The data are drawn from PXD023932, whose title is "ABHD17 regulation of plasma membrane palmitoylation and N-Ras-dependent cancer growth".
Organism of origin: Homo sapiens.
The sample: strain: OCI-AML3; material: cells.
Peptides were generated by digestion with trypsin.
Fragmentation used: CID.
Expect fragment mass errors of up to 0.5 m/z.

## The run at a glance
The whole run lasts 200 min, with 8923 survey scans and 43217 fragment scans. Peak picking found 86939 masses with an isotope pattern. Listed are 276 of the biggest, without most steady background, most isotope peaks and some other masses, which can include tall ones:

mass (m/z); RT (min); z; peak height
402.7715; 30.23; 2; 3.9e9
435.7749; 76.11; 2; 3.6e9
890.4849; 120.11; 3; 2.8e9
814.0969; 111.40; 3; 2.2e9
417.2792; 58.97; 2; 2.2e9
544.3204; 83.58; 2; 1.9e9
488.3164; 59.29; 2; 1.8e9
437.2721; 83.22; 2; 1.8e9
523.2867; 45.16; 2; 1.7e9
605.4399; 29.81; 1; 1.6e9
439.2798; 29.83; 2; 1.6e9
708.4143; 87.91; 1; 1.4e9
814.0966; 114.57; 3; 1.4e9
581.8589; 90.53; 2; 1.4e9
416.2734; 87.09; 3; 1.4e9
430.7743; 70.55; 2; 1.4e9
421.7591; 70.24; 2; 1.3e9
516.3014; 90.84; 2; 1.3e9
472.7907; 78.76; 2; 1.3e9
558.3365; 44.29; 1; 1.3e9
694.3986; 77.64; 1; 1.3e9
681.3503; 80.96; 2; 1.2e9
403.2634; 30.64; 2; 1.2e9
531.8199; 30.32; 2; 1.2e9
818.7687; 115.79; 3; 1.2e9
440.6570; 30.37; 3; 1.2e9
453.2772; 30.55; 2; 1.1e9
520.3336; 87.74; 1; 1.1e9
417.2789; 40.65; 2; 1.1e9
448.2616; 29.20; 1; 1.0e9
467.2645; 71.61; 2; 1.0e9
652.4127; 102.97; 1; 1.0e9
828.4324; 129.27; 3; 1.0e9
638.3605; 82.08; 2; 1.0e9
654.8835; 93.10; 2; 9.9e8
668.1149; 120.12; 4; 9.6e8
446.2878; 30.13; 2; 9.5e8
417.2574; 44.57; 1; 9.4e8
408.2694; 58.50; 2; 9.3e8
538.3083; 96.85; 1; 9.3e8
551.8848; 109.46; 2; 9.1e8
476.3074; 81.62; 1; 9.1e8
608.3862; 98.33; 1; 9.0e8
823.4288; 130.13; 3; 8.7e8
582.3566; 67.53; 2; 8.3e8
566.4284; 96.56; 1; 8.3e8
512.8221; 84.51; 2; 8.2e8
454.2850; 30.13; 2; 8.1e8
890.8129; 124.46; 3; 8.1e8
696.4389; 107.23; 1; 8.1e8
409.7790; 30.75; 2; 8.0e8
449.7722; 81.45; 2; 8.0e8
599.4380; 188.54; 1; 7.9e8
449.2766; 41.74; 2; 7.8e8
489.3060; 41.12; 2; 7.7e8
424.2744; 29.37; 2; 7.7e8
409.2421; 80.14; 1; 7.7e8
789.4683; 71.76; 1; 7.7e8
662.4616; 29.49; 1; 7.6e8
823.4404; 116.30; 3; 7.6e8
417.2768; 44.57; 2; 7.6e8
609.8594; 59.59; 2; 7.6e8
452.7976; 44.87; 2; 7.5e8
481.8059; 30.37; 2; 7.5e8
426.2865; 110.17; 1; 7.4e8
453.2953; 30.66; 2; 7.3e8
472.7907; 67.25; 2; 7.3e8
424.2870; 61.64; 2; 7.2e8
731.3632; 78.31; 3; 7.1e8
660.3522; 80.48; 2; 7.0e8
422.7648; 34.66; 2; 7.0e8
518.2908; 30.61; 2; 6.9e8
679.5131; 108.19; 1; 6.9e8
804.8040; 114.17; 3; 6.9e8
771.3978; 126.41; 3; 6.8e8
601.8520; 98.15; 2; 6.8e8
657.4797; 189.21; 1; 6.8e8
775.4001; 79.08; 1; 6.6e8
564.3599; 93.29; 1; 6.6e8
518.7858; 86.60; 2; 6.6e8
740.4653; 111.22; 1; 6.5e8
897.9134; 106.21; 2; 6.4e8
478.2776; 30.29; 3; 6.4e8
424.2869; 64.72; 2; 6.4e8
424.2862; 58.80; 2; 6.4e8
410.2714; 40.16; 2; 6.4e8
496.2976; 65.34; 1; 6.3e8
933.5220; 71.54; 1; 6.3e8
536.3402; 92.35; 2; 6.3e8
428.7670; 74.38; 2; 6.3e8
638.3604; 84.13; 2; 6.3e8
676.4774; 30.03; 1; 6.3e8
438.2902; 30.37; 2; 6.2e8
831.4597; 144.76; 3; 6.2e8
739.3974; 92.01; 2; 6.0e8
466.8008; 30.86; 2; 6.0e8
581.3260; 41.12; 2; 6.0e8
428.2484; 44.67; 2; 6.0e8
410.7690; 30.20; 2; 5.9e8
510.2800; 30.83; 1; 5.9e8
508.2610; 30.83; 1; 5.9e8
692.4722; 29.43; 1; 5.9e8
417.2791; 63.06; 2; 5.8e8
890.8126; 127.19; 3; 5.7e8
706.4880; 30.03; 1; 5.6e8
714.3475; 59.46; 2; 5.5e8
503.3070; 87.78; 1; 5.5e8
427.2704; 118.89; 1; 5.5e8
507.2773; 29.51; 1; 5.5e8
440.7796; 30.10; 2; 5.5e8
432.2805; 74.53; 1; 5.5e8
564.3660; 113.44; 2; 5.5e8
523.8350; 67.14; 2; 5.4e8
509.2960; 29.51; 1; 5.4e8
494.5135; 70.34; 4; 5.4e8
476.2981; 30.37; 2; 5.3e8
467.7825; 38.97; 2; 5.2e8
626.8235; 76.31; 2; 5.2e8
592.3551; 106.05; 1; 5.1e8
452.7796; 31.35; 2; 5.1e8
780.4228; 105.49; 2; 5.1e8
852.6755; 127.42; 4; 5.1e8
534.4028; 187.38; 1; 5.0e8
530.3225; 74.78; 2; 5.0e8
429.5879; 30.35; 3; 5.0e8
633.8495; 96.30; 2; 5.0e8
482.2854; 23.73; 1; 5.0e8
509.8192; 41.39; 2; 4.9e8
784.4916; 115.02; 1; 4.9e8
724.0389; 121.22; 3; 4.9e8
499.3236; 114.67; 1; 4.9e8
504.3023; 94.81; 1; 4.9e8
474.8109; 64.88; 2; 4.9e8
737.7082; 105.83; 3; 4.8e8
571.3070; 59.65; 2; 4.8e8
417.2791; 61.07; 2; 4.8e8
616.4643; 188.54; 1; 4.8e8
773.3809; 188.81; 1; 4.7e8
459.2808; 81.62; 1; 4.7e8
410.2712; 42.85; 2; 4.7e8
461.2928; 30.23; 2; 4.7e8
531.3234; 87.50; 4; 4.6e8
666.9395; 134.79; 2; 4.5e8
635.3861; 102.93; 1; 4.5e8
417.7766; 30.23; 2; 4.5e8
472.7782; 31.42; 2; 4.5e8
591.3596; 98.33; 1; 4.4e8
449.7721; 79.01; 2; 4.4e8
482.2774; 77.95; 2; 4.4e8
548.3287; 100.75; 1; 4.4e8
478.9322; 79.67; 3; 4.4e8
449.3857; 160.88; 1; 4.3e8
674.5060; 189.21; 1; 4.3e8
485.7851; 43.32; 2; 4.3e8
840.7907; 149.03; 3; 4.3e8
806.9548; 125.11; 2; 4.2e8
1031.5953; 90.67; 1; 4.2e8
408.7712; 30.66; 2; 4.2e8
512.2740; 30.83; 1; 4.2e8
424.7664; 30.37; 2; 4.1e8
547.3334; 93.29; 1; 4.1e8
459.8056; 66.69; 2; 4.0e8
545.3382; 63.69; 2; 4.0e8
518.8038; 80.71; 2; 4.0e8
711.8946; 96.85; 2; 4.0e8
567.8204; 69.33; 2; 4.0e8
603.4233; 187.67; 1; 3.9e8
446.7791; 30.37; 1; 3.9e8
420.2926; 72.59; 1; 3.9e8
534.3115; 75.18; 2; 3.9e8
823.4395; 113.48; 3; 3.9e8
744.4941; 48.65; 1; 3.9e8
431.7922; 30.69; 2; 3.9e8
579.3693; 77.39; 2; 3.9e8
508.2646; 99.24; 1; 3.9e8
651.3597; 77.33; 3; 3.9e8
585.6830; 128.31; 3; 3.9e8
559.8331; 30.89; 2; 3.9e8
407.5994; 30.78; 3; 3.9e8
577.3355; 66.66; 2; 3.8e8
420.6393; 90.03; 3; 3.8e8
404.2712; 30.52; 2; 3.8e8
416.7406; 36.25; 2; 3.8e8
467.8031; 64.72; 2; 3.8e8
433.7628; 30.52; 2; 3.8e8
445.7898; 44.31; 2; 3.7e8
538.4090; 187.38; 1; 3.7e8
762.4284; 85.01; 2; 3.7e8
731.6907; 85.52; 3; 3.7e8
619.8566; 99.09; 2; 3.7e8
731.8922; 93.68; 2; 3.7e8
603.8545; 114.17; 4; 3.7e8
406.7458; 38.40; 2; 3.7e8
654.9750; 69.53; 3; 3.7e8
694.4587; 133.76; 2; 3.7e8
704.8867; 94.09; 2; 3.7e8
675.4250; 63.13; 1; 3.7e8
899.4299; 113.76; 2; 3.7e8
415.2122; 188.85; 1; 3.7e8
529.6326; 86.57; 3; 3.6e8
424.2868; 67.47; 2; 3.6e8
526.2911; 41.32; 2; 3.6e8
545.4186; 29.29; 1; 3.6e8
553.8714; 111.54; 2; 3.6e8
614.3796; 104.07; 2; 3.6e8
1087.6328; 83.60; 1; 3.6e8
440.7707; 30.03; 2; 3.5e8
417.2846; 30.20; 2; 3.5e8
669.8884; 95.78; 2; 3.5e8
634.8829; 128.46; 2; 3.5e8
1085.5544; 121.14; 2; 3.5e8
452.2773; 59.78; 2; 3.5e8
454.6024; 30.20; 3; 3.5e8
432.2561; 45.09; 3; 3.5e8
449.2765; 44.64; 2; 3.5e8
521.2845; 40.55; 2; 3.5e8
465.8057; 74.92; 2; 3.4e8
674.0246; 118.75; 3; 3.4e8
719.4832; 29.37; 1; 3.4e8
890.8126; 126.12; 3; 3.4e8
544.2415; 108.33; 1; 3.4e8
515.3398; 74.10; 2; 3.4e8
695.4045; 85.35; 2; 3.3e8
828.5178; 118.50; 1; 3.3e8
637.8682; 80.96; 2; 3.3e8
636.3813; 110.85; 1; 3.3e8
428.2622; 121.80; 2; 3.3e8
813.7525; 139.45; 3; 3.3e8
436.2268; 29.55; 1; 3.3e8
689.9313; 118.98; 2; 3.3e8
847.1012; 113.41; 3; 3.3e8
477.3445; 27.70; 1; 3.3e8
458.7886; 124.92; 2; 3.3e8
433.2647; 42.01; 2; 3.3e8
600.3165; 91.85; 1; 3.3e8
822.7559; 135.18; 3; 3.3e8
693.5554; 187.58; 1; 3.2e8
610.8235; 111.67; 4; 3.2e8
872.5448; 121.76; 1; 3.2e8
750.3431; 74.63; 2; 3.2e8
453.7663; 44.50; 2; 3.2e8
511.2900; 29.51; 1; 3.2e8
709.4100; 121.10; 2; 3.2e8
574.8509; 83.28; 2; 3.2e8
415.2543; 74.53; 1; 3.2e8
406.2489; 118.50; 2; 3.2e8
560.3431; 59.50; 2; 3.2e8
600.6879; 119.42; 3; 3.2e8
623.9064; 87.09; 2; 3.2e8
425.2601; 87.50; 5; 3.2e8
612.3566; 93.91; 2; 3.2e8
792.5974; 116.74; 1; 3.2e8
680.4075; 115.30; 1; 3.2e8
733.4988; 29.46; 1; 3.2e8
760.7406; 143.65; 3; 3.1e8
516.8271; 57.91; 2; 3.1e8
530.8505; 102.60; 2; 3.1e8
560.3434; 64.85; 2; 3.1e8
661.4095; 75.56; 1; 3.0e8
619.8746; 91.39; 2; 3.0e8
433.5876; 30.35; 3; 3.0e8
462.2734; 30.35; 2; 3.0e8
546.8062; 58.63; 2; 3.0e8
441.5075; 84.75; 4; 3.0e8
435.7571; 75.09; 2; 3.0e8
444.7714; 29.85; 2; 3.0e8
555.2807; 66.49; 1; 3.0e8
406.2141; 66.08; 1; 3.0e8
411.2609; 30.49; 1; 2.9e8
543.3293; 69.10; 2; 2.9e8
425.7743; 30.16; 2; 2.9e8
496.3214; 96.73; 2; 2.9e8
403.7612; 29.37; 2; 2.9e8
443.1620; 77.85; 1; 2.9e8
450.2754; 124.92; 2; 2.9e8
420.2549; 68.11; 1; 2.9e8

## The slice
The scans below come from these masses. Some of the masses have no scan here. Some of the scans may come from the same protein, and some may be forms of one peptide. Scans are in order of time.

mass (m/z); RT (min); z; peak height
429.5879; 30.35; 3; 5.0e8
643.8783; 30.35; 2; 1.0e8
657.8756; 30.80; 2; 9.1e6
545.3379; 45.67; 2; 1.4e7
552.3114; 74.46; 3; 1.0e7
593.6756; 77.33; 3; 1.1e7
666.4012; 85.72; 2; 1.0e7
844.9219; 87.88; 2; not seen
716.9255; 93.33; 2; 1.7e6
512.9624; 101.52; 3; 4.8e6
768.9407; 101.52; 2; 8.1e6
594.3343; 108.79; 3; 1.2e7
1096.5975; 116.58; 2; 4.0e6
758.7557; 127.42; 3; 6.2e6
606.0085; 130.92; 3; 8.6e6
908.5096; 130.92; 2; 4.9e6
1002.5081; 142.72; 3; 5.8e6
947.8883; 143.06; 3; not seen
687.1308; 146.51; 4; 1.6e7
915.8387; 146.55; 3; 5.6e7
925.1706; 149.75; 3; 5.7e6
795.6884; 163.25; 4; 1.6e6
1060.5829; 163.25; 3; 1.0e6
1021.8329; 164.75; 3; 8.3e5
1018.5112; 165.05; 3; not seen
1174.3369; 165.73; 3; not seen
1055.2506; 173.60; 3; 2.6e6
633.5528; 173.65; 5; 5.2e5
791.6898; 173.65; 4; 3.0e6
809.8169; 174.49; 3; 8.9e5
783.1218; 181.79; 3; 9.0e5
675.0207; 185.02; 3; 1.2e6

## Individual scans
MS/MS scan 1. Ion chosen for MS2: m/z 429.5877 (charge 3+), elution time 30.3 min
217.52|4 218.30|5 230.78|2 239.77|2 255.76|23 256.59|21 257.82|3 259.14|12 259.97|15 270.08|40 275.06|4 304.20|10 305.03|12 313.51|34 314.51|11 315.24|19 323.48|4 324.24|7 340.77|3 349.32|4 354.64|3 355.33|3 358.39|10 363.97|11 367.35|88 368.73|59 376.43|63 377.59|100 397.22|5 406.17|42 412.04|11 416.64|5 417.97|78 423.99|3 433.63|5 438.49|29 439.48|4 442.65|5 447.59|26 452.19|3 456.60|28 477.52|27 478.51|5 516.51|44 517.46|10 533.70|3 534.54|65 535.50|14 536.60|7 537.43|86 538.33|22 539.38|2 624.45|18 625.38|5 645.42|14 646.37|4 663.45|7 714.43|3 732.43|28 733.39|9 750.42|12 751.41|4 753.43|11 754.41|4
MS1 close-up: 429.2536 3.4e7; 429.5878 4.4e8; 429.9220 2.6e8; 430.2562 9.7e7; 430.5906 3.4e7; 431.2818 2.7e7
Fragment assignments:
y1-H2O 358.39
b1 367.35
y1 376.43
b5²⁺ 377.59
b6²⁺ 406.17
b2 438.49
b2 iso1 439.48
b7-H2O²⁺ 447.59
b7²⁺ 456.60
y2 477.52
y2 iso1 478.51
y3 534.54
y3 iso1 535.50
b3 537.43
b3 iso1 538.33
b4 624.45
b4 iso1 625.38
y4 663.45
y5 750.42
y5 iso1 751.41
b5 753.43
b5 iso1 754.41
What it could be:
#1 [TMT6plex]-HAVSEGTK[TMT6plex] (very high)

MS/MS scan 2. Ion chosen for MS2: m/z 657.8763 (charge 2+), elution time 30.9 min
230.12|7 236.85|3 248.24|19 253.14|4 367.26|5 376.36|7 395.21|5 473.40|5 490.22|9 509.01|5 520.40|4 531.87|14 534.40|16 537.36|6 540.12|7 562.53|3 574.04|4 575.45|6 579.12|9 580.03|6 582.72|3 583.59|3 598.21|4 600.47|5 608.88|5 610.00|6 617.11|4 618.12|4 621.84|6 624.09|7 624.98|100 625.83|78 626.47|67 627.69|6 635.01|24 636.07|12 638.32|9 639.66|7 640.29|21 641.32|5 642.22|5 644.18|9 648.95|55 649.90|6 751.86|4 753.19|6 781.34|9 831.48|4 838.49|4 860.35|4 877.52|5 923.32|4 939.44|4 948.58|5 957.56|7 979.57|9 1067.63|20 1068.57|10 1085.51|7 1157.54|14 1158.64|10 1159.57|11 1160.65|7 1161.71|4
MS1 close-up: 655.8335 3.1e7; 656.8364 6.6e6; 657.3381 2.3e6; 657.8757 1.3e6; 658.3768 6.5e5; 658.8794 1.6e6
Fragment assignments:
b1 367.26
y1 376.36
y3 534.40
b3 537.36
precursor-H2O²⁺ 648.95
b5 781.34
b6 838.49
y6 877.52
b7 939.44
y7 948.58
What it could be:
#1 [TMT6plex]-HAVS[Formyl]EGTK[TMT6plex] (very low)

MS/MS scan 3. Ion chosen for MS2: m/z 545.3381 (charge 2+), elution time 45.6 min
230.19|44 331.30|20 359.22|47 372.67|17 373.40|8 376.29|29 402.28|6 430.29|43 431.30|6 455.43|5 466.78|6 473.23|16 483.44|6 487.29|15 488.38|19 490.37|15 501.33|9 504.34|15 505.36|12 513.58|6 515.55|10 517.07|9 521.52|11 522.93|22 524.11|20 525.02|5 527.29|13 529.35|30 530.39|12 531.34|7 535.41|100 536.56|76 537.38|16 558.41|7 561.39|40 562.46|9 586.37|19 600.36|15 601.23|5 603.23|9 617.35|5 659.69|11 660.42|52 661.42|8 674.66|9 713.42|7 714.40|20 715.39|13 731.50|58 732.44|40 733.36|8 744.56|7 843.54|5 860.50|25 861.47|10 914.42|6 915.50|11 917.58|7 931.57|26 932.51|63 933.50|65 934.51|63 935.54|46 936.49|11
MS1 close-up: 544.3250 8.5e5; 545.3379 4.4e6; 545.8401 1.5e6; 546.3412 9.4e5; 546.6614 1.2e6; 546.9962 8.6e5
Fragment assignments:
y3 or b1 331.30
a2 402.28
y4 or b2 430.29
y5 529.35
y5 iso1 530.39
b3 561.39
b3 iso1 562.46
y6 660.42
y6 iso1 661.42
b7 915.50
What it could be:
#1 [TMT6plex]-TVMVVVGR (moderate)

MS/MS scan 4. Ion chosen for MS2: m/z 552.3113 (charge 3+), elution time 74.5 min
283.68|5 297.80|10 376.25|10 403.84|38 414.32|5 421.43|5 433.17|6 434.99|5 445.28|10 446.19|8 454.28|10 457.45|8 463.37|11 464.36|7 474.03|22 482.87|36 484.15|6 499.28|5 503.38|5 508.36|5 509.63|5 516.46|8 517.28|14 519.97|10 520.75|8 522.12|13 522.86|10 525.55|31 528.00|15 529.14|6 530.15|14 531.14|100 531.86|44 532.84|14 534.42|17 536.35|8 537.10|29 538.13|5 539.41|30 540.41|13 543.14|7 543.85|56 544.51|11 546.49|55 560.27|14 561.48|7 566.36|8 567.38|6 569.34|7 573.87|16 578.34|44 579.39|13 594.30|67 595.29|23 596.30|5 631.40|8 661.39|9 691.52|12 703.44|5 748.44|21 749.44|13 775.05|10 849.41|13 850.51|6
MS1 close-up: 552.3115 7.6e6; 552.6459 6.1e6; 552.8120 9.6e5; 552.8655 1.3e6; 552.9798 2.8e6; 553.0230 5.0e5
Fragment assignments:
b3²⁺ 297.80
y1 376.25
b5²⁺ 403.84
y2-H2O or b6-H2O²⁺ 445.28
b6²⁺ 454.28
b2 457.45
y2 463.37
y7²⁺ or b7²⁺ 482.87
y8²⁺ 531.14
b8²⁺ 539.41
precursor-H2O³⁺ 546.49
y3-H2O 560.27
a3 566.36
y3 578.34
y3 iso1 579.39
b3 594.30
b3 iso1 595.29
b10-H2O²⁺ 631.40
y4 or b4 691.52
y5 748.44
y5 iso1 749.44
y6 849.41
y6 iso1 850.51
What it could be:
#1 [TMT6plex]-QVHPDTGIS[Formyl]SK[TMT6plex] (high)

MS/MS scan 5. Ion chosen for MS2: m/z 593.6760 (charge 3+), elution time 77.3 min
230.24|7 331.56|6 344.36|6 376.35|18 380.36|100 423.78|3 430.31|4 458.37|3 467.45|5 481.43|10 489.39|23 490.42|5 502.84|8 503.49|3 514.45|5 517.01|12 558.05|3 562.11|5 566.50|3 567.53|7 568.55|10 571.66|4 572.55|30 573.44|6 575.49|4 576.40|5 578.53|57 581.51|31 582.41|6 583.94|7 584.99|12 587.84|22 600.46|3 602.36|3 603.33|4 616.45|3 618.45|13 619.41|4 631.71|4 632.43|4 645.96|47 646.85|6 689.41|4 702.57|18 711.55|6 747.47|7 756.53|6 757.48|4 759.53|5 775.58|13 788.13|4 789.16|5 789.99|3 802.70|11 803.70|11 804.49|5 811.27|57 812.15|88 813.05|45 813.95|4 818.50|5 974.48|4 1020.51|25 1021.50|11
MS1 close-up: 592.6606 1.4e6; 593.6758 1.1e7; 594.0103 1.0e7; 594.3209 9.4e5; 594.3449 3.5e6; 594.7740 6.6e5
Fragment assignments:
y1 376.35
b3²⁺ 380.36
b4²⁺ 423.78
y6²⁺ 467.45
b5²⁺ 481.43
y2 489.39
y2 iso1 490.42
b6²⁺ 517.01
y8²⁺ 568.55
b7-H2O²⁺ 572.55
b7²⁺ 581.51
y3-H2O 600.46
a2 616.45
y3 618.45
y3 iso1 619.41
b8²⁺ 645.96
b9²⁺ 702.57
y4 747.47
b3 759.53
y5 818.50
y7 1020.51
y7 iso1 1021.50
What it could be:
#1 [TMT6plex]-K[TMT6plex]GDSS[Formyl]AEELK[TMT6plex] (moderate)
#2 [TMT6plex]-K[TMT6plex]GDS[Formyl]SAEELK[TMT6plex] (very low)
Positional isomers that this scan does not fully resolve.

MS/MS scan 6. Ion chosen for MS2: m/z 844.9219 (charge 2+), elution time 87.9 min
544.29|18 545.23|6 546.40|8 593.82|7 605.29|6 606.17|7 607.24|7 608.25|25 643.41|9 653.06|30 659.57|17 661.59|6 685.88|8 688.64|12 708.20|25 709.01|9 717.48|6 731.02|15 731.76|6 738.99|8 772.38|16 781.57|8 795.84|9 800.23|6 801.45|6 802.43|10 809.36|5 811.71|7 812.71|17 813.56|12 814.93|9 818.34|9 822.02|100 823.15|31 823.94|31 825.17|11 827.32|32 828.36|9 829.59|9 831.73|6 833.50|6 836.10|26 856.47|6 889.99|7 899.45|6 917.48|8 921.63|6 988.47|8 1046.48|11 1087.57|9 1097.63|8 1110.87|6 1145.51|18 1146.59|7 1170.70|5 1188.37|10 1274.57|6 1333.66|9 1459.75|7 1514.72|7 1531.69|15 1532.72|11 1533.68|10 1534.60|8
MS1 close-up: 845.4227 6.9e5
Fragment assignments:
b3 544.29
b3 iso1 545.23
b4 643.41
b5 772.38
precursor-H2O²⁺ 836.10
b6-NH3 856.47
y7-H2O 899.45
y7 917.48
b7 988.47
y8 1046.48
b8 1087.57
y9 1145.51
y9 iso1 1146.59
b9-H2O 1170.70
y10 1274.57
b10-H2O 1333.66
b11 1514.72
What it could be:
#1 [TMT6plex]-GQEVETS[Formyl]VTYYR (moderate)
#2 [TMT6plex]-GQEVET[Formyl]SVTYYR (very low)
Positional isomers that this scan does not fully resolve.

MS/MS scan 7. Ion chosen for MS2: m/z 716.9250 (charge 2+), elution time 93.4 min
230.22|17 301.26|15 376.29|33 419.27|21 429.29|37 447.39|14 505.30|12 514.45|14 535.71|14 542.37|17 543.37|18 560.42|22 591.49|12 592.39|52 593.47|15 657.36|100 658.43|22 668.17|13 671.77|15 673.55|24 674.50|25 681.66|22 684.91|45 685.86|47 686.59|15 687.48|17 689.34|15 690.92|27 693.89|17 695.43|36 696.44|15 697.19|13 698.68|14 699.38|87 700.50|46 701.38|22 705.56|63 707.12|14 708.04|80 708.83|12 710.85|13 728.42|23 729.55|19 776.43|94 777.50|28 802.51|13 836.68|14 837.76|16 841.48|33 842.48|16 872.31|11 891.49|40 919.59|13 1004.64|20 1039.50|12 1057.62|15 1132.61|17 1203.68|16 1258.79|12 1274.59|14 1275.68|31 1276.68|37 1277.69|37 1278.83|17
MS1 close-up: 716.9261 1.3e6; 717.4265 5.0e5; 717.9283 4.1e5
Fragment assignments:
b1 301.26
y1 376.29
b2 429.29
y2 505.30
a3 514.45
b3 542.37
y3 592.39
y3 iso1 593.47
b4 657.36
b4 iso1 658.43
y4 705.56
precursor-H2O²⁺ 708.04
b5 728.42
y5 776.43
y5 iso1 777.50
b6 841.48
b6 iso1 842.48
y6 891.49
y7 1004.64
b8-H2O 1039.50
b8 1057.62
y8 1132.61
What it could be:
#1 [TMT6plex]-AQLDAISEK[TMT6plex] (very high)

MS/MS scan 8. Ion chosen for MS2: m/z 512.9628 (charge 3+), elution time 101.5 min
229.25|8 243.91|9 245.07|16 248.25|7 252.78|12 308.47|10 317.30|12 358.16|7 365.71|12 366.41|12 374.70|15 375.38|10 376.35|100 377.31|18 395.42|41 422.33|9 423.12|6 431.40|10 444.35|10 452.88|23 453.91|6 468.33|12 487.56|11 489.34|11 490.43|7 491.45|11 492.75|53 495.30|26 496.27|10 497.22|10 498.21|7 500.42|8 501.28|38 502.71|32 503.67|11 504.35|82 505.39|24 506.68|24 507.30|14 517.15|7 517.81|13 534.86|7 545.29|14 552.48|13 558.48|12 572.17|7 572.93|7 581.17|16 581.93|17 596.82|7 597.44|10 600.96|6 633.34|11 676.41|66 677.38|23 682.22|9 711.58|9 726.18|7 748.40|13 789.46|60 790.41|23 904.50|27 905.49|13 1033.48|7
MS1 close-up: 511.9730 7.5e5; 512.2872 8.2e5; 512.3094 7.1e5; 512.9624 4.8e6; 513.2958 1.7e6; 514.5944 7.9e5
Fragment assignments:
y2²⁺ 252.78
y3²⁺ 317.30
y4²⁺ 374.70
y1 376.35
y1 iso1 377.31
b5²⁺ 395.42
y5²⁺ 431.40
b2 444.35
b6²⁺ 452.88
y2 504.35
y2 iso1 505.39
precursor-H2O³⁺ 507.30
b7²⁺ 517.15
b3 545.29
y3 633.34
b4 676.41
b4 iso1 677.38
y4 748.40
b5 789.46
b5 iso1 790.41
b6 904.50
b6 iso1 905.49
b7 1033.48
What it could be:
#1 [TMT6plex]-TITMLDEQK[TMT6plex] (very high)

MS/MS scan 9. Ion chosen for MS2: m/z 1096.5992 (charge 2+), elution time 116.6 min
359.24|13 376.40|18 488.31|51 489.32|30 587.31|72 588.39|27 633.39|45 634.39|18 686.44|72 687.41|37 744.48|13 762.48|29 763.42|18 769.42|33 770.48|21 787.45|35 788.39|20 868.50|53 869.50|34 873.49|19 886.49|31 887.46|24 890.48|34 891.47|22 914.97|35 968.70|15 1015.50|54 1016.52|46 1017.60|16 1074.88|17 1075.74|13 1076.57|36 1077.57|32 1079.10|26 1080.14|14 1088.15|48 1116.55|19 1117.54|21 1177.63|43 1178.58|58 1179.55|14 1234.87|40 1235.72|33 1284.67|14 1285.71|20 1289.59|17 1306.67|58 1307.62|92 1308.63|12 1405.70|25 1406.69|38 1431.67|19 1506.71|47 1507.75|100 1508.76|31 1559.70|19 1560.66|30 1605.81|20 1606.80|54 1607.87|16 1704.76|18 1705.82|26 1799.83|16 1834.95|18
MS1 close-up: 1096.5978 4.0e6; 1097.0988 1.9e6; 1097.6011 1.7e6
Fragment assignments:
b1 359.24
y1 376.40
b2 488.31
b3 587.31
b3 iso1 588.39
y4 633.39
y4 iso1 634.39
b4 686.44
b4 iso1 687.41
y5-H2O 744.48
y5 762.48
y5 iso1 763.42
b5-H2O 769.42
b5-H2O iso1 770.48
b5 787.45
b5 iso1 788.39
b6-H2O 868.50
b6-H2O iso1 869.50
y6-NH3 873.49
b6 886.49
y6 890.48
y6 iso1 891.47
b7 1015.50
y7 1076.57
b8 1116.55
y8 1177.63
b9-H2O 1284.67
y9-NH3 1289.59
y9 1306.67
y10 1405.70
y11 1506.71
b11 1559.70
y12 1605.81
b14-NH3 1799.83
What it could be:
#1 [TMT6plex]-EEVVTVETWQEGSLK[TMT6plex] (very high)

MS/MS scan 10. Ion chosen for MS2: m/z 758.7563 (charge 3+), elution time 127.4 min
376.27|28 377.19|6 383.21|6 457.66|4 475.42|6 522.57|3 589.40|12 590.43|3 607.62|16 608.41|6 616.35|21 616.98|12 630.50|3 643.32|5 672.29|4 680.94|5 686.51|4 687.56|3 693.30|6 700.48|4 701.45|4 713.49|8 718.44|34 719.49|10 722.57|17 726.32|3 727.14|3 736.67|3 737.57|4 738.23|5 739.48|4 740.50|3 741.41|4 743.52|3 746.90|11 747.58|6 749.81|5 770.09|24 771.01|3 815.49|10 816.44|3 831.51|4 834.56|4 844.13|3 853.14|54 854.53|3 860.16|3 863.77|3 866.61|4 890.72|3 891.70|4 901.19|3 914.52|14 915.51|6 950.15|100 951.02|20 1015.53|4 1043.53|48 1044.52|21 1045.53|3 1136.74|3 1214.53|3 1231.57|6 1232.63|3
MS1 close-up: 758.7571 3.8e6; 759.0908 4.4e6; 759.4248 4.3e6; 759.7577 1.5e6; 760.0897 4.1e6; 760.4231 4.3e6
Fragment assignments:
y1 376.27
y1 iso1 377.19
y2 475.42
y3 589.40
y3 iso1 590.43
y9-H2O²⁺ 607.62
y9²⁺ 616.35
y10²⁺ 680.94
b4 686.51
y4-H2O 700.48
y4-NH3 701.45
y4 718.44
y4 iso1 719.49
b11²⁺ 722.57
b12-H2O²⁺ 770.09
b5 815.49
b5 iso1 816.44
y5 831.51
b6 914.52
b15²⁺ 950.15
b7 1043.53
b7 iso1 1044.52
What it could be:
#1 [TMT6plex]-T[Formyl]ITLEVEPSDTIENVK[TMT6plex] (low)
#2 [TMT6plex]-TIT[Formyl]LEVEPSDTIENVK[TMT6plex] (low)
Positional isomers that this scan does not fully resolve.

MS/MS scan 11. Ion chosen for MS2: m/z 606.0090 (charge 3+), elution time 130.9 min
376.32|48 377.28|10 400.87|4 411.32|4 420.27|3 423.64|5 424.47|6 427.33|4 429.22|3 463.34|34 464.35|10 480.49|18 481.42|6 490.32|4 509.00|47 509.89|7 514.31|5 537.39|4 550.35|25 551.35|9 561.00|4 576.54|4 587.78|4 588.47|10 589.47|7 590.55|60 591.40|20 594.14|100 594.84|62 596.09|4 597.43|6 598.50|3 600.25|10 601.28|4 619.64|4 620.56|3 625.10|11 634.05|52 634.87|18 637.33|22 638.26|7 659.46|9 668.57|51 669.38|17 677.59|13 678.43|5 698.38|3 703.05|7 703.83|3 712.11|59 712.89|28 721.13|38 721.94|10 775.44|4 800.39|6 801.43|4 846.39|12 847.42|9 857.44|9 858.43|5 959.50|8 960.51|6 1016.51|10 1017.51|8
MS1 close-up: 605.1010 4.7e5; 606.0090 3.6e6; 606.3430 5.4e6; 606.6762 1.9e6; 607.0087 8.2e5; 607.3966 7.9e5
Fragment assignments:
y1 376.32
y6²⁺ 429.22
y2 463.34
y2 iso1 464.35
b7²⁺ 480.49
b2 490.32
b8²⁺ 509.00
y3 550.35
y3 iso1 551.35
b9²⁺ 590.55
precursor-H2O³⁺ 600.25
b10-H2O²⁺ 625.10
b10²⁺ 634.05
y4 637.33
y4 iso1 638.26
b11-H2O²⁺ 668.57
b11²⁺ 677.59
b12²⁺ 721.13
b5 775.44
y5 800.39
b6 846.39
y6 857.44
y6 iso1 858.43
b7 959.50
b7 iso1 960.51
b8 1016.51
b8 iso1 1017.51
What it could be:
#1 [TMT6plex]-FLPGMAIGYSSSK[TMT6plex] (very high)

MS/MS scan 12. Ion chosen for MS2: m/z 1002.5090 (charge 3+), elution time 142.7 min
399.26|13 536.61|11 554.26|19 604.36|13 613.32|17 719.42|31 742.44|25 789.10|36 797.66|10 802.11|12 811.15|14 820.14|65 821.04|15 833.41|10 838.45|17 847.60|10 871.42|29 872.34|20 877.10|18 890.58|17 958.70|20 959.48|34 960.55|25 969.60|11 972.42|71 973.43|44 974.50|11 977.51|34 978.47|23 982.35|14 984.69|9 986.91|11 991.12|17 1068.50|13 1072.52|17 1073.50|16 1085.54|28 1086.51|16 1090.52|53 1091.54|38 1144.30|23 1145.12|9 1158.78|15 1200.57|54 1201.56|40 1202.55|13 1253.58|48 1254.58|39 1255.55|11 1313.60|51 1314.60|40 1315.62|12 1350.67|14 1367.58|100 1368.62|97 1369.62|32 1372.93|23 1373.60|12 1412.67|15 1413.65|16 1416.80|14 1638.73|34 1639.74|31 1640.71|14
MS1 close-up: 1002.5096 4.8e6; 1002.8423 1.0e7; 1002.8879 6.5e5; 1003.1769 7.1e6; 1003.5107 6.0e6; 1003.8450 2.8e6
Fragment assignments: -
What it could be: unassigned

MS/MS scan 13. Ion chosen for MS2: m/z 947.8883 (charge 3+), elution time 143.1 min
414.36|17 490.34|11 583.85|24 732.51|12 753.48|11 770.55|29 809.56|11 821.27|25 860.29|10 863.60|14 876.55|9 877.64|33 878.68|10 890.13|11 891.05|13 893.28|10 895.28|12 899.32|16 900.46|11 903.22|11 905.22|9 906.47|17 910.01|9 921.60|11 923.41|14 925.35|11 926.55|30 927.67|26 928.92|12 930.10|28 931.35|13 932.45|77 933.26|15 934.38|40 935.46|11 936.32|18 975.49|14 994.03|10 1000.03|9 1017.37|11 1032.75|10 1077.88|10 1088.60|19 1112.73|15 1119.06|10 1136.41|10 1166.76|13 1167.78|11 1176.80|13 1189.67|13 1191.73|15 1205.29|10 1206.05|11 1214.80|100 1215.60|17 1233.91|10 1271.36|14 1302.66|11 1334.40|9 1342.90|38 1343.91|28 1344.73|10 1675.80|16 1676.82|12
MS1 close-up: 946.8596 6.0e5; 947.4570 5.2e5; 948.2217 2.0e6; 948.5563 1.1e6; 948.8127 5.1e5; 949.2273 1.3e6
Fragment assignments:
b2 414.36
y3 490.34
b7²⁺ 583.85
y5 732.51
b10²⁺ 770.55
b6 809.56
b11²⁺ 821.27
y6 860.29
b12²⁺ 877.64
b13²⁺ 934.38
y7 975.49
y14²⁺ 1017.37
y8 1088.60
b16²⁺ 1112.73
b7 1166.76
b7 iso1 1167.78
b17²⁺ 1176.80
b18²⁺ 1205.29
y18²⁺ 1214.80
b19²⁺ 1233.91
y19²⁺ 1271.36
y10 1302.66
y13 1675.80
y13 iso1 1676.82
What it could be:
#1 [TMT6plex]-ALPGQLK[TMT6plex]PFETLLS[Formyl]QNQGGK[TMT6plex] (high)

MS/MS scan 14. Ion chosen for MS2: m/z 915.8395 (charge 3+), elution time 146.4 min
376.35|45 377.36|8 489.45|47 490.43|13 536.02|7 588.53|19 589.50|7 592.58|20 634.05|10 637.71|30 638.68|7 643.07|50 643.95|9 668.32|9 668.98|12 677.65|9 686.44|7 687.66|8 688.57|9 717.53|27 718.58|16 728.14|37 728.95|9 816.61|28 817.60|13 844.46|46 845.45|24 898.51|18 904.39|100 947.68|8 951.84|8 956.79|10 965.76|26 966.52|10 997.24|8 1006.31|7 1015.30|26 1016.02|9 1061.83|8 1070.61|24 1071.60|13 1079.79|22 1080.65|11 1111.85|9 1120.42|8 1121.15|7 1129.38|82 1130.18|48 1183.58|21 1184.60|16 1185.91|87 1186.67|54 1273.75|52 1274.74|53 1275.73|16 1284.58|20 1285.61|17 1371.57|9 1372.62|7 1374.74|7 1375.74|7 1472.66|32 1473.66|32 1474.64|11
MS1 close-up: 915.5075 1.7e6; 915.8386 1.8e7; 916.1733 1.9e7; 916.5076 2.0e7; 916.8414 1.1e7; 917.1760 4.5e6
Fragment assignments:
y1 376.35
y1 iso1 377.36
y2 489.45
y2 iso1 490.43
b7²⁺ 536.02
y3 588.53
y3 iso1 589.50
b8²⁺ 592.58
y9²⁺ 637.71
b9²⁺ 643.07
b10²⁺ 686.44
y4 717.53
y4 iso1 718.58
b11-H2O²⁺ 728.14
y5 816.61
y5 iso1 817.60
b5 844.46
b5 iso1 845.45
y15²⁺ 951.84
b15²⁺ 965.76
b16-H2O²⁺ 1006.31
b16²⁺ 1015.30
y16²⁺ 1016.02
b7 1070.61
b7 iso1 1071.60
b17²⁺ 1079.79
b18²⁺ 1129.38
b8 1183.58
b8 iso1 1184.60
b19²⁺ 1185.91
y9 1273.75
b9 1284.58
b9 iso1 1285.61
y10 1374.74
y10 iso1 1375.74
b11 1472.66
b11 iso1 1473.66
What it could be:
#1 [TMT6plex]-VEEQEPELTSTPNFVVEVIK[TMT6plex] (very high)

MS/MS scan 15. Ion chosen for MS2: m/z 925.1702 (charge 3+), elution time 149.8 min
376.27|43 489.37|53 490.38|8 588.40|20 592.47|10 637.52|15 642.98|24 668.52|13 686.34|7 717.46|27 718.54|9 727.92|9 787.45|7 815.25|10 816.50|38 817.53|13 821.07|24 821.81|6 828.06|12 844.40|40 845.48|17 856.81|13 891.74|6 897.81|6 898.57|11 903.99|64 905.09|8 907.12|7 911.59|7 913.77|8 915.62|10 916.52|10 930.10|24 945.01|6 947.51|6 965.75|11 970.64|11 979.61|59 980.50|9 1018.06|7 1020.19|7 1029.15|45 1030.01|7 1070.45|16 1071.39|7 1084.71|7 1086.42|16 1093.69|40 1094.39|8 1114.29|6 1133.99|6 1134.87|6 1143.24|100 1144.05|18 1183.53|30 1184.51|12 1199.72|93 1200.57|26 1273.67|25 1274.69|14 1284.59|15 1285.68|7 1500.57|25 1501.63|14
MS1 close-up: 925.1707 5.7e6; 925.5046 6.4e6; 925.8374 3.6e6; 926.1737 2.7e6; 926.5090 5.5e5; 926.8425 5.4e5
Relative to scan 14, the neutral mass is about 27.99 Da heavier. The peaks in common include that scan's b10²⁺, y1, y2, y3, y4, y5, y9 and y9²⁺. Moved by the same mass, divided by the ion's charge: scan 14's b11 to 1500.57, b15²⁺ to 979.61, b16²⁺ to 1029.15, b17²⁺ to 1093.69, b18²⁺ to 1143.24.
Fragment assignments:
y1 376.27
y2 489.37
y2 iso1 490.38
y3 588.40
b8²⁺ 592.47
y9²⁺ 637.52
b9²⁺ 642.98
b10²⁺ 686.34
y4 717.46
y4 iso1 718.54
y5 816.50
y5 iso1 817.53
b5 844.40
b5 iso1 845.48
b13²⁺ 856.81
y6-NH3 898.57
y6 915.62
b14²⁺ 930.10
y15²⁺ 965.75
b15-H2O²⁺ 970.64
b15²⁺ 979.61
b16-H2O²⁺ 1020.19
b16²⁺ 1029.15
b7 1070.45
b7 iso1 1071.39
b17-H2O²⁺ 1084.71
b17²⁺ 1093.69
y17²⁺ 1094.39
b18-H2O²⁺ 1133.99
b18²⁺ 1143.24
b8 1183.53
b8 iso1 1184.51
b19²⁺ 1199.72
y9 1273.67
y9 iso1 1274.69
b9 1284.59
b9 iso1 1285.68
b11 1500.57
b11 iso1 1501.63
What it could be:
#1 [TMT6plex]-VEEQEPELTST[Formyl]PNFVVEVIK[TMT6plex] (low)
#2 [TMT6plex]-VEEQEPELTS[Formyl]TPNFVVEVIK[TMT6plex] (very low)
Positional isomers that this scan does not fully resolve.

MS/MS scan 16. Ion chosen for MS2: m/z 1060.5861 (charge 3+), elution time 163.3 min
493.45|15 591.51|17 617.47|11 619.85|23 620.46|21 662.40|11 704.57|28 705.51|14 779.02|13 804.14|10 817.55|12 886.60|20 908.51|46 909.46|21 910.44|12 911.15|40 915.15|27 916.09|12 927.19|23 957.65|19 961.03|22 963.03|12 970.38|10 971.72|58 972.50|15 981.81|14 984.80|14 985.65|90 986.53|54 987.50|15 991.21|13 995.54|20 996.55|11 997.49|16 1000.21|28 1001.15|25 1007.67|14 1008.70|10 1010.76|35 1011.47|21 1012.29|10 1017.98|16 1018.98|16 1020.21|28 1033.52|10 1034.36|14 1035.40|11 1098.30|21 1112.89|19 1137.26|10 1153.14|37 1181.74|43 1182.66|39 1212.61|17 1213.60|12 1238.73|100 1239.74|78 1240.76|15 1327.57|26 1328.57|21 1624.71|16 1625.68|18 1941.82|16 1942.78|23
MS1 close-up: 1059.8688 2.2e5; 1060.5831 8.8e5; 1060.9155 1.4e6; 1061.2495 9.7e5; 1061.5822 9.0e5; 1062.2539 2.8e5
Fragment assignments:
y8²⁺ 493.45
y10²⁺ 591.51
y4 617.47
y11²⁺ 619.85
b4 662.40
y5 704.57
y5 iso1 705.51
b13-H2O²⁺ 804.14
y6 817.55
b14²⁺ 886.60
b6 908.51
b6 iso1 909.46
b15²⁺ 915.15
y17²⁺ 927.19
b16²⁺ 971.72
y18²⁺ 984.80
y8 985.65
y8 iso1 986.53
b17-H2O²⁺ 991.21
b7 995.54
b7 iso1 996.55
b17²⁺ 1000.21
b19²⁺ 1098.30
y10 1181.74
y10 iso1 1182.66
b9 1212.61
b9 iso1 1213.60
y11 1238.73
y11 iso1 1239.74
b10 1327.57
b10 iso1 1328.57
b13 1624.71
b13 iso1 1625.68
b16 1941.82
b16 iso1 1942.78
What it could be:
#1 [TMT6plex]-IVGYFVSGC[Carbamidomethyl]DPSIM[Oxidation]GIGPVPAISGALK[TMT6plex] (high)

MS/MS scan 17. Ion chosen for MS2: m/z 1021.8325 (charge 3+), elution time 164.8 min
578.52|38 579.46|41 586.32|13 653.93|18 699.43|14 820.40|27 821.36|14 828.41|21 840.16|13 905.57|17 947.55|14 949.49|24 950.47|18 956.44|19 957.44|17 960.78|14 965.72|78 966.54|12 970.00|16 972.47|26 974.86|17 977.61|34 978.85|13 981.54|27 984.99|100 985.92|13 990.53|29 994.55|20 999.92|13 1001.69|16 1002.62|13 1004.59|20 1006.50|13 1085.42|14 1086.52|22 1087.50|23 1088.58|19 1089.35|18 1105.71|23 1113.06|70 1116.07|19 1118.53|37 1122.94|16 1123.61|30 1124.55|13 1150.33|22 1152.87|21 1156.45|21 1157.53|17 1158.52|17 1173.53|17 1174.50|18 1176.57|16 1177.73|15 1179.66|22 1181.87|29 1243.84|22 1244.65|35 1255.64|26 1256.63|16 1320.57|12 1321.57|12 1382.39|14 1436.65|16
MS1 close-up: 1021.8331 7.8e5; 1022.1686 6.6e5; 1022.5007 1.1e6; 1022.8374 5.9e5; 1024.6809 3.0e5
Fragment assignments:
b4 586.32
b5 699.43
y7 820.40
y7 iso1 821.36
b6 828.41
y8 949.49
y8 iso1 950.47
y9 1086.52
y19²⁺ 1118.53
y10 1173.53
b20²⁺ 1243.84
b10 1255.64
b10 iso1 1256.63
y11 1320.57
y11 iso1 1321.57
What it could be:
#1 [TMT6plex]-IGGELEEQAVMLEDFSHELESTQSR (very high)

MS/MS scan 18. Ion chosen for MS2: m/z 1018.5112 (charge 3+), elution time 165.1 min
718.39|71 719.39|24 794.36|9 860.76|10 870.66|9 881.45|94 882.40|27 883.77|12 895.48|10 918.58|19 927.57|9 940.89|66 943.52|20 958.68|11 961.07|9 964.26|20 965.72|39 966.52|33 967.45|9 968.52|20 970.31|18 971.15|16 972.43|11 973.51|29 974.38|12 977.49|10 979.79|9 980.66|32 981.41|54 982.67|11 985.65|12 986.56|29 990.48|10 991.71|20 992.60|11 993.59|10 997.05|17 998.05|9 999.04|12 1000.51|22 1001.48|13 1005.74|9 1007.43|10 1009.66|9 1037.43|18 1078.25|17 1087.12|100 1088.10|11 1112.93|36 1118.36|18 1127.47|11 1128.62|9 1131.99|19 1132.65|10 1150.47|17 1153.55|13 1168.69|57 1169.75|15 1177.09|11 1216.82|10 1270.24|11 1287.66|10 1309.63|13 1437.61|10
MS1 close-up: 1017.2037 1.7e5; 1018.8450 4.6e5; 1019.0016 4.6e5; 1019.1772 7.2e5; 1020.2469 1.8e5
Fragment assignments:
y6 718.39
y7 881.45
y7 iso1 882.40
b6 895.48
y18²⁺ 972.43
y8 980.66
b19²⁺ 1037.43
b20²⁺ 1087.12
y9 1127.47
y9 iso1 1128.62
b21²⁺ 1168.69
y10 1287.66
b12 1309.63
b14 1437.61
What it could be:
#1 [TMT6plex]-YFAGNLASGGAAGATS[Formyl]LC[Carbamidomethyl]FVYPLDFAR (very low)
#2 [TMT6plex]-YFAGNLASGGAAGAT[Formyl]SLC[Carbamidomethyl]FVYPLDFAR (very low)
Positional isomers that this scan does not fully resolve.

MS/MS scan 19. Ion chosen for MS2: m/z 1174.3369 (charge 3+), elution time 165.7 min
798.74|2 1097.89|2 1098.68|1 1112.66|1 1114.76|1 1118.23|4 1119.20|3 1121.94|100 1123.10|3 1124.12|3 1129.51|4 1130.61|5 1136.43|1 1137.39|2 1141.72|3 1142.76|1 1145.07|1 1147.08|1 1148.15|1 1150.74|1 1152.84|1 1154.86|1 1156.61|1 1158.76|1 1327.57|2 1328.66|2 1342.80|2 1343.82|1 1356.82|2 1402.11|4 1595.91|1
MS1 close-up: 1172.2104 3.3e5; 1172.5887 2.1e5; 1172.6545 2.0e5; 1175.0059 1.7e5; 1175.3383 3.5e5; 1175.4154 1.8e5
Fragment assignments:
b20-H2O²⁺ 1129.51
y23²⁺ 1356.82
What it could be:
#1 [TMT6plex]-IVGYFVSGC[Carbamidomethyl]DPSIMGIGPVPAISGALK[TMT6plex]K[TMT6plex] (low)

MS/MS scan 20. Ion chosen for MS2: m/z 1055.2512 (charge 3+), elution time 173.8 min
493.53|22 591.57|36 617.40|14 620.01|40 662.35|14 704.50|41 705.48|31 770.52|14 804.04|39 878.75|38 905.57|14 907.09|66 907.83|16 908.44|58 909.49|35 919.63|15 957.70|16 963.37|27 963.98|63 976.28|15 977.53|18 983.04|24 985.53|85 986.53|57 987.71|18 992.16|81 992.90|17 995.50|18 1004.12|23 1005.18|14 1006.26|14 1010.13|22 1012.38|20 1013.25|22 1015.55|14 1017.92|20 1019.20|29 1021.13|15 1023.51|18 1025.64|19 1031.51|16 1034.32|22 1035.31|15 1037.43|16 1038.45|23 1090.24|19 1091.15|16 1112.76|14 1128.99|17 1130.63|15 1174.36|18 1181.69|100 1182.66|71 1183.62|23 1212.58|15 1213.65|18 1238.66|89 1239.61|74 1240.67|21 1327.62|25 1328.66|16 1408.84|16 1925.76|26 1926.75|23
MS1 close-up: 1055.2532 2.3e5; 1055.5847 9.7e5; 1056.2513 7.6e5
Relative to scan 16, this peptide measures about 16.00 Da lighter. Recurring here: that scan's y4, y5, y8, y8²⁺, y10, y10²⁺, y11 and y11²⁺. Moved by the same mass, divided by the ion's charge: scan 16's b14²⁺ to 878.75, b15²⁺ to 907.09, b16 to 1925.76, b16²⁺ to 963.98, b17²⁺ to 992.16.
Fragment assignments:
y8²⁺ 493.53
y10²⁺ 591.57
y4 617.40
y11²⁺ 620.01
b4 662.35
y5 704.50
y14²⁺ 770.52
b13-H2O²⁺ 804.04
b14²⁺ 878.75
b15²⁺ 907.09
b6 908.44
b6 iso1 909.49
b16²⁺ 963.98
y18²⁺ 976.28
b7-H2O 977.53
b17-H2O²⁺ 983.04
y8 985.53
y8 iso1 986.53
b17²⁺ 992.16
b7 995.50
b18-H2O²⁺ 1031.51
b19²⁺ 1090.24
y21²⁺ 1128.99
b21²⁺ 1174.36
y10 1181.69
y10 iso1 1182.66
b9 1212.58
y11 1238.66
y11 iso1 1239.61
b10 1327.62
b10 iso1 1328.66
y13 1408.84
b16 1925.76
b16 iso1 1926.75
What it could be:
#1 [TMT6plex]-IVGYFVSGC[Carbamidomethyl]DPSIMGIGPVPAISGALK[TMT6plex] (high)

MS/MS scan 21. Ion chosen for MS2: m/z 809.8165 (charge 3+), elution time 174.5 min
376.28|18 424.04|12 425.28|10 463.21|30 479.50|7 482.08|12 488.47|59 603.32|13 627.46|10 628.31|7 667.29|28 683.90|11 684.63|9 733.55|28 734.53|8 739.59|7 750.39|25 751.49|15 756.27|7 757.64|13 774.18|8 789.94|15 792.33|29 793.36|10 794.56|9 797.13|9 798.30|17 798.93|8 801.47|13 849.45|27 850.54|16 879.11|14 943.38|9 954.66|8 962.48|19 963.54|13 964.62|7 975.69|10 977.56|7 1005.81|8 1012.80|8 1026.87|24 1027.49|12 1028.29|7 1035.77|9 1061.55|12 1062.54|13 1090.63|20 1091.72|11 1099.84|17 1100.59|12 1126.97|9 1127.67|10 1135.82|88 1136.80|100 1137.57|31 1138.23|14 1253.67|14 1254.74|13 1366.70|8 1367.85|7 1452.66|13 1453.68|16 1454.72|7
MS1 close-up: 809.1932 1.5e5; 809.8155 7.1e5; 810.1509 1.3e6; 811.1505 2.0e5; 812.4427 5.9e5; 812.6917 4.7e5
Fragment assignments:
y1 376.28
y3²⁺ 424.04
b8²⁺ 482.08
y4²⁺ 488.47
b5 603.32
y6²⁺ 627.46
y7²⁺ 683.90
y2 733.55
y2 iso1 734.53
b6 750.39
b6 iso1 751.49
y9²⁺ 789.94
b7 849.45
b7 iso1 850.54
b8 962.48
b8 iso1 963.54
y4 975.69
y13²⁺ 977.56
y14²⁺ 1005.81
b15²⁺ 1026.87
b9 1061.55
y5 1090.63
y5 iso1 1091.72
y6 1253.67
y6 iso1 1254.74
y7 1366.70
y7 iso1 1367.85
b12 1452.66
What it could be:
#1 [TMT6plex]-GMGGAFVLVLYDEIK[TMT6plex]K[TMT6plex] (moderate)
#2 [TMT6plex]-GMGGAFVLVLYDELK[TMT6plex]K[TMT6plex] (very low)
The sequence fits with Ile and with Leu.

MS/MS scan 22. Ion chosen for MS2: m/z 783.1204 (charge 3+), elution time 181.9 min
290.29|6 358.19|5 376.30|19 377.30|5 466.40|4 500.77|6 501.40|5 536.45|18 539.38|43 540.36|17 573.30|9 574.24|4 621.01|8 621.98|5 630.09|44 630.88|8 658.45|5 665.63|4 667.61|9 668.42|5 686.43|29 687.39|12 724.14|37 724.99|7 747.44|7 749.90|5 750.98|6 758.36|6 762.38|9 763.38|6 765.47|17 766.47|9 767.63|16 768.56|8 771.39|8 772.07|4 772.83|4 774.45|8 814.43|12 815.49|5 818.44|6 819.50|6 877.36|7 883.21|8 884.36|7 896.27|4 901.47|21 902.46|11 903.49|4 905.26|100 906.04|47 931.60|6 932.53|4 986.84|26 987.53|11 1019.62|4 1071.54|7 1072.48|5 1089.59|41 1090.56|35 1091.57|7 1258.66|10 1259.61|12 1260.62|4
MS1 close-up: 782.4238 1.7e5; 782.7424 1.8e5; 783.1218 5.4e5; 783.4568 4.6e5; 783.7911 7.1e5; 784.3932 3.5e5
Fragment assignments:
y1-H2O 358.19
y1 376.30
y1 iso1 377.30
b8-H2O²⁺ 536.45
y2 539.38
y2 iso1 540.36
b3-H2O 573.30
b3-H2O iso1 574.24
y8²⁺ 630.09
b10-H2O²⁺ 658.45
b10²⁺ 667.61
y3 686.43
y3 iso1 687.39
b11²⁺ 724.14
y11²⁺ 765.47
b12²⁺ 767.63
y4 814.43
y4 iso1 815.49
b5 818.44
y5 901.47
y5 iso1 902.46
b14²⁺ 905.26
b6 931.60
b6 iso1 932.53
b15²⁺ 986.84
b8 1089.59
b8 iso1 1090.56
y8 1258.66
What it could be:
#1 [TMT6plex]-IFTLNLSAPFISQFYK[TMT6plex] (very high)

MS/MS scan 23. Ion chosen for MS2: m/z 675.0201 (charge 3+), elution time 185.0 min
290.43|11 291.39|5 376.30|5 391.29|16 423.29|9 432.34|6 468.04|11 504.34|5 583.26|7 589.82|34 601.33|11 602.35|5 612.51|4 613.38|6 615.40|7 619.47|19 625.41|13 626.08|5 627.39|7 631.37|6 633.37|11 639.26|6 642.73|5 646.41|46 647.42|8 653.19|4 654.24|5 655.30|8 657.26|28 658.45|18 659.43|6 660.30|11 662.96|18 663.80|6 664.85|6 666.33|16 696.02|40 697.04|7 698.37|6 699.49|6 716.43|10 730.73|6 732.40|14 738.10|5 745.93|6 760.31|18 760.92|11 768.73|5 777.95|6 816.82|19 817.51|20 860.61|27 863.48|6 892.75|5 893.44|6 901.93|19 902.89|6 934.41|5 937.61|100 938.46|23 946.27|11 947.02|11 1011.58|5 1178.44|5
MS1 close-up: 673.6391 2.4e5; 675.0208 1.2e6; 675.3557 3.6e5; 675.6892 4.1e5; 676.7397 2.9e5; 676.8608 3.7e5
Fragment assignments:
y4 391.29
y5 504.34
b9²⁺ 589.82
y6 633.37
b10²⁺ 646.41
b11²⁺ 696.02
b5-H2O 698.37
b5 716.43
y7 732.40
b12²⁺ 760.31
b13²⁺ 816.82
b14²⁺ 860.61
b6 863.48
b15-H2O²⁺ 901.93
b7 934.41
b16-H2O²⁺ 937.61
b9 1178.44
What it could be:
#1 [TMT6plex]-GVDNTFADELVELSTAL (high)

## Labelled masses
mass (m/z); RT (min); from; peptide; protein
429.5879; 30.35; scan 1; [TMT6plex]-HAVSEGTK[TMT6plex]; H2BC5 (or a close relative)
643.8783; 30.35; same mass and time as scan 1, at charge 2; [TMT6plex]-HAVSEGTK[TMT6plex]; H2BC5 (or a close relative)
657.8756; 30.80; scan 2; [TMT6plex]-HAVS[Formyl]EGTK[TMT6plex] (only a guess); H2BC5 (or a close relative), if the peptide is right
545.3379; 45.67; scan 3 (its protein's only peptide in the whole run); [TMT6plex]-TVMVVVGR (uncertain); GDAP2, if the peptide is right (rests on one peptide)
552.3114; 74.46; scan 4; [TMT6plex]-QVHPDTGIS[Formyl]SK[TMT6plex]; H2BC5 (or a close relative)
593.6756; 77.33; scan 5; [TMT6plex]-K[TMT6plex]GDSS[Formyl]AEELK[TMT6plex] (site uncertain); RPL13
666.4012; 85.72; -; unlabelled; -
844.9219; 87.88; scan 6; [TMT6plex]-GQEVETS[Formyl]VTYYR (site uncertain); CYB5B
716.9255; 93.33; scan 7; [TMT6plex]-AQLDAISEK[TMT6plex]; EARS2
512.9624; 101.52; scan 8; [TMT6plex]-TITMLDEQK[TMT6plex]; SNAP23
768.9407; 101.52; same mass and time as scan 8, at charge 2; [TMT6plex]-TITMLDEQK[TMT6plex]; SNAP23
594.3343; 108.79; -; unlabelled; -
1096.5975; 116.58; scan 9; [TMT6plex]-EEVVTVETWQEGSLK[TMT6plex]; GSTP1
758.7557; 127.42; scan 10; [TMT6plex]-T[Formyl]ITLEVEPSDTIENVK[TMT6plex] (site uncertain); RPS27A (or a close relative)
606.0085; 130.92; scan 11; [TMT6plex]-FLPGMAIGYSSSK[TMT6plex]; SRM
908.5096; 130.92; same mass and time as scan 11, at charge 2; [TMT6plex]-FLPGMAIGYSSSK[TMT6plex]; SRM
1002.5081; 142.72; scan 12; unlabelled; -
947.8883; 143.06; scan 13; [TMT6plex]-ALPGQLK[TMT6plex]PFETLLS[Formyl]QNQGGK[TMT6plex]; GSTP1
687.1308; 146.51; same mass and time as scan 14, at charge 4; [TMT6plex]-VEEQEPELTSTPNFVVEVIK[TMT6plex]; C1QBP
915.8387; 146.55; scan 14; [TMT6plex]-VEEQEPELTSTPNFVVEVIK[TMT6plex]; C1QBP
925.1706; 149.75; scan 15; [TMT6plex]-VEEQEPELTST[Formyl]PNFVVEVIK[TMT6plex] (site uncertain); C1QBP
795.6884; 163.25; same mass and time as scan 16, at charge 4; [TMT6plex]-IVGYFVSGC[Carbamidomethyl]DPSIM[Oxidation]GIGPVPAISGALK[TMT6plex]; ACAA2
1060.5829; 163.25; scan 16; [TMT6plex]-IVGYFVSGC[Carbamidomethyl]DPSIM[Oxidation]GIGPVPAISGALK[TMT6plex]; ACAA2
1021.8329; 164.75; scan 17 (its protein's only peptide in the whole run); [TMT6plex]-IGGELEEQAVMLEDFSHELESTQSR; STX6 (rests on one peptide)
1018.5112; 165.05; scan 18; [TMT6plex]-YFAGNLASGGAAGATS[Formyl]LC[Carbamidomethyl]FVYPLDFAR (only a guess); SLC25A5 (or a close relative), if the peptide is right
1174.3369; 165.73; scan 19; [TMT6plex]-IVGYFVSGC[Carbamidomethyl]DPSIMGIGPVPAISGALK[TMT6plex]K[TMT6plex] (uncertain); ACAA2, if the peptide is right
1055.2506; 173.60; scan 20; [TMT6plex]-IVGYFVSGC[Carbamidomethyl]DPSIMGIGPVPAISGALK[TMT6plex]; ACAA2
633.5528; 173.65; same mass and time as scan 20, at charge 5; [TMT6plex]-IVGYFVSGC[Carbamidomethyl]DPSIMGIGPVPAISGALK[TMT6plex]; ACAA2
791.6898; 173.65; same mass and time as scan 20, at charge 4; [TMT6plex]-IVGYFVSGC[Carbamidomethyl]DPSIMGIGPVPAISGALK[TMT6plex]; ACAA2
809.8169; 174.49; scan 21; [TMT6plex]-GMGGAFVLVLYDEIK[TMT6plex]K[TMT6plex] (I or L uncertain); SLC25A5 (or a close relative)
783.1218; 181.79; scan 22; [TMT6plex]-IFTLNLSAPFISQFYK[TMT6plex]; ADK
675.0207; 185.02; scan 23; [TMT6plex]-GVDNTFADELVELSTAL; C1QBP

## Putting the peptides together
- Scans 1 and 4: 2 peptides of Histone H2B type 1-D (H2BC5, P58876). These scans cover residues 48-58 and 110-117 of its 126 residues. Each could also come from a close relative. Scan 2 may belong here too.
- Scans 9 and 13: 2 peptides of Glutathione S-transferase P (GSTP1, P09211). These scans cover residues 31-45 and 122-141 of its 210 residues.
- Scans 14, 15 and 23: 2 peptides of Complement component 1 Q subcomponent-binding protein, mitochondrial (C1QBP, Q07021). These scans cover residues 155-174 and 247-263 of its 282 residues.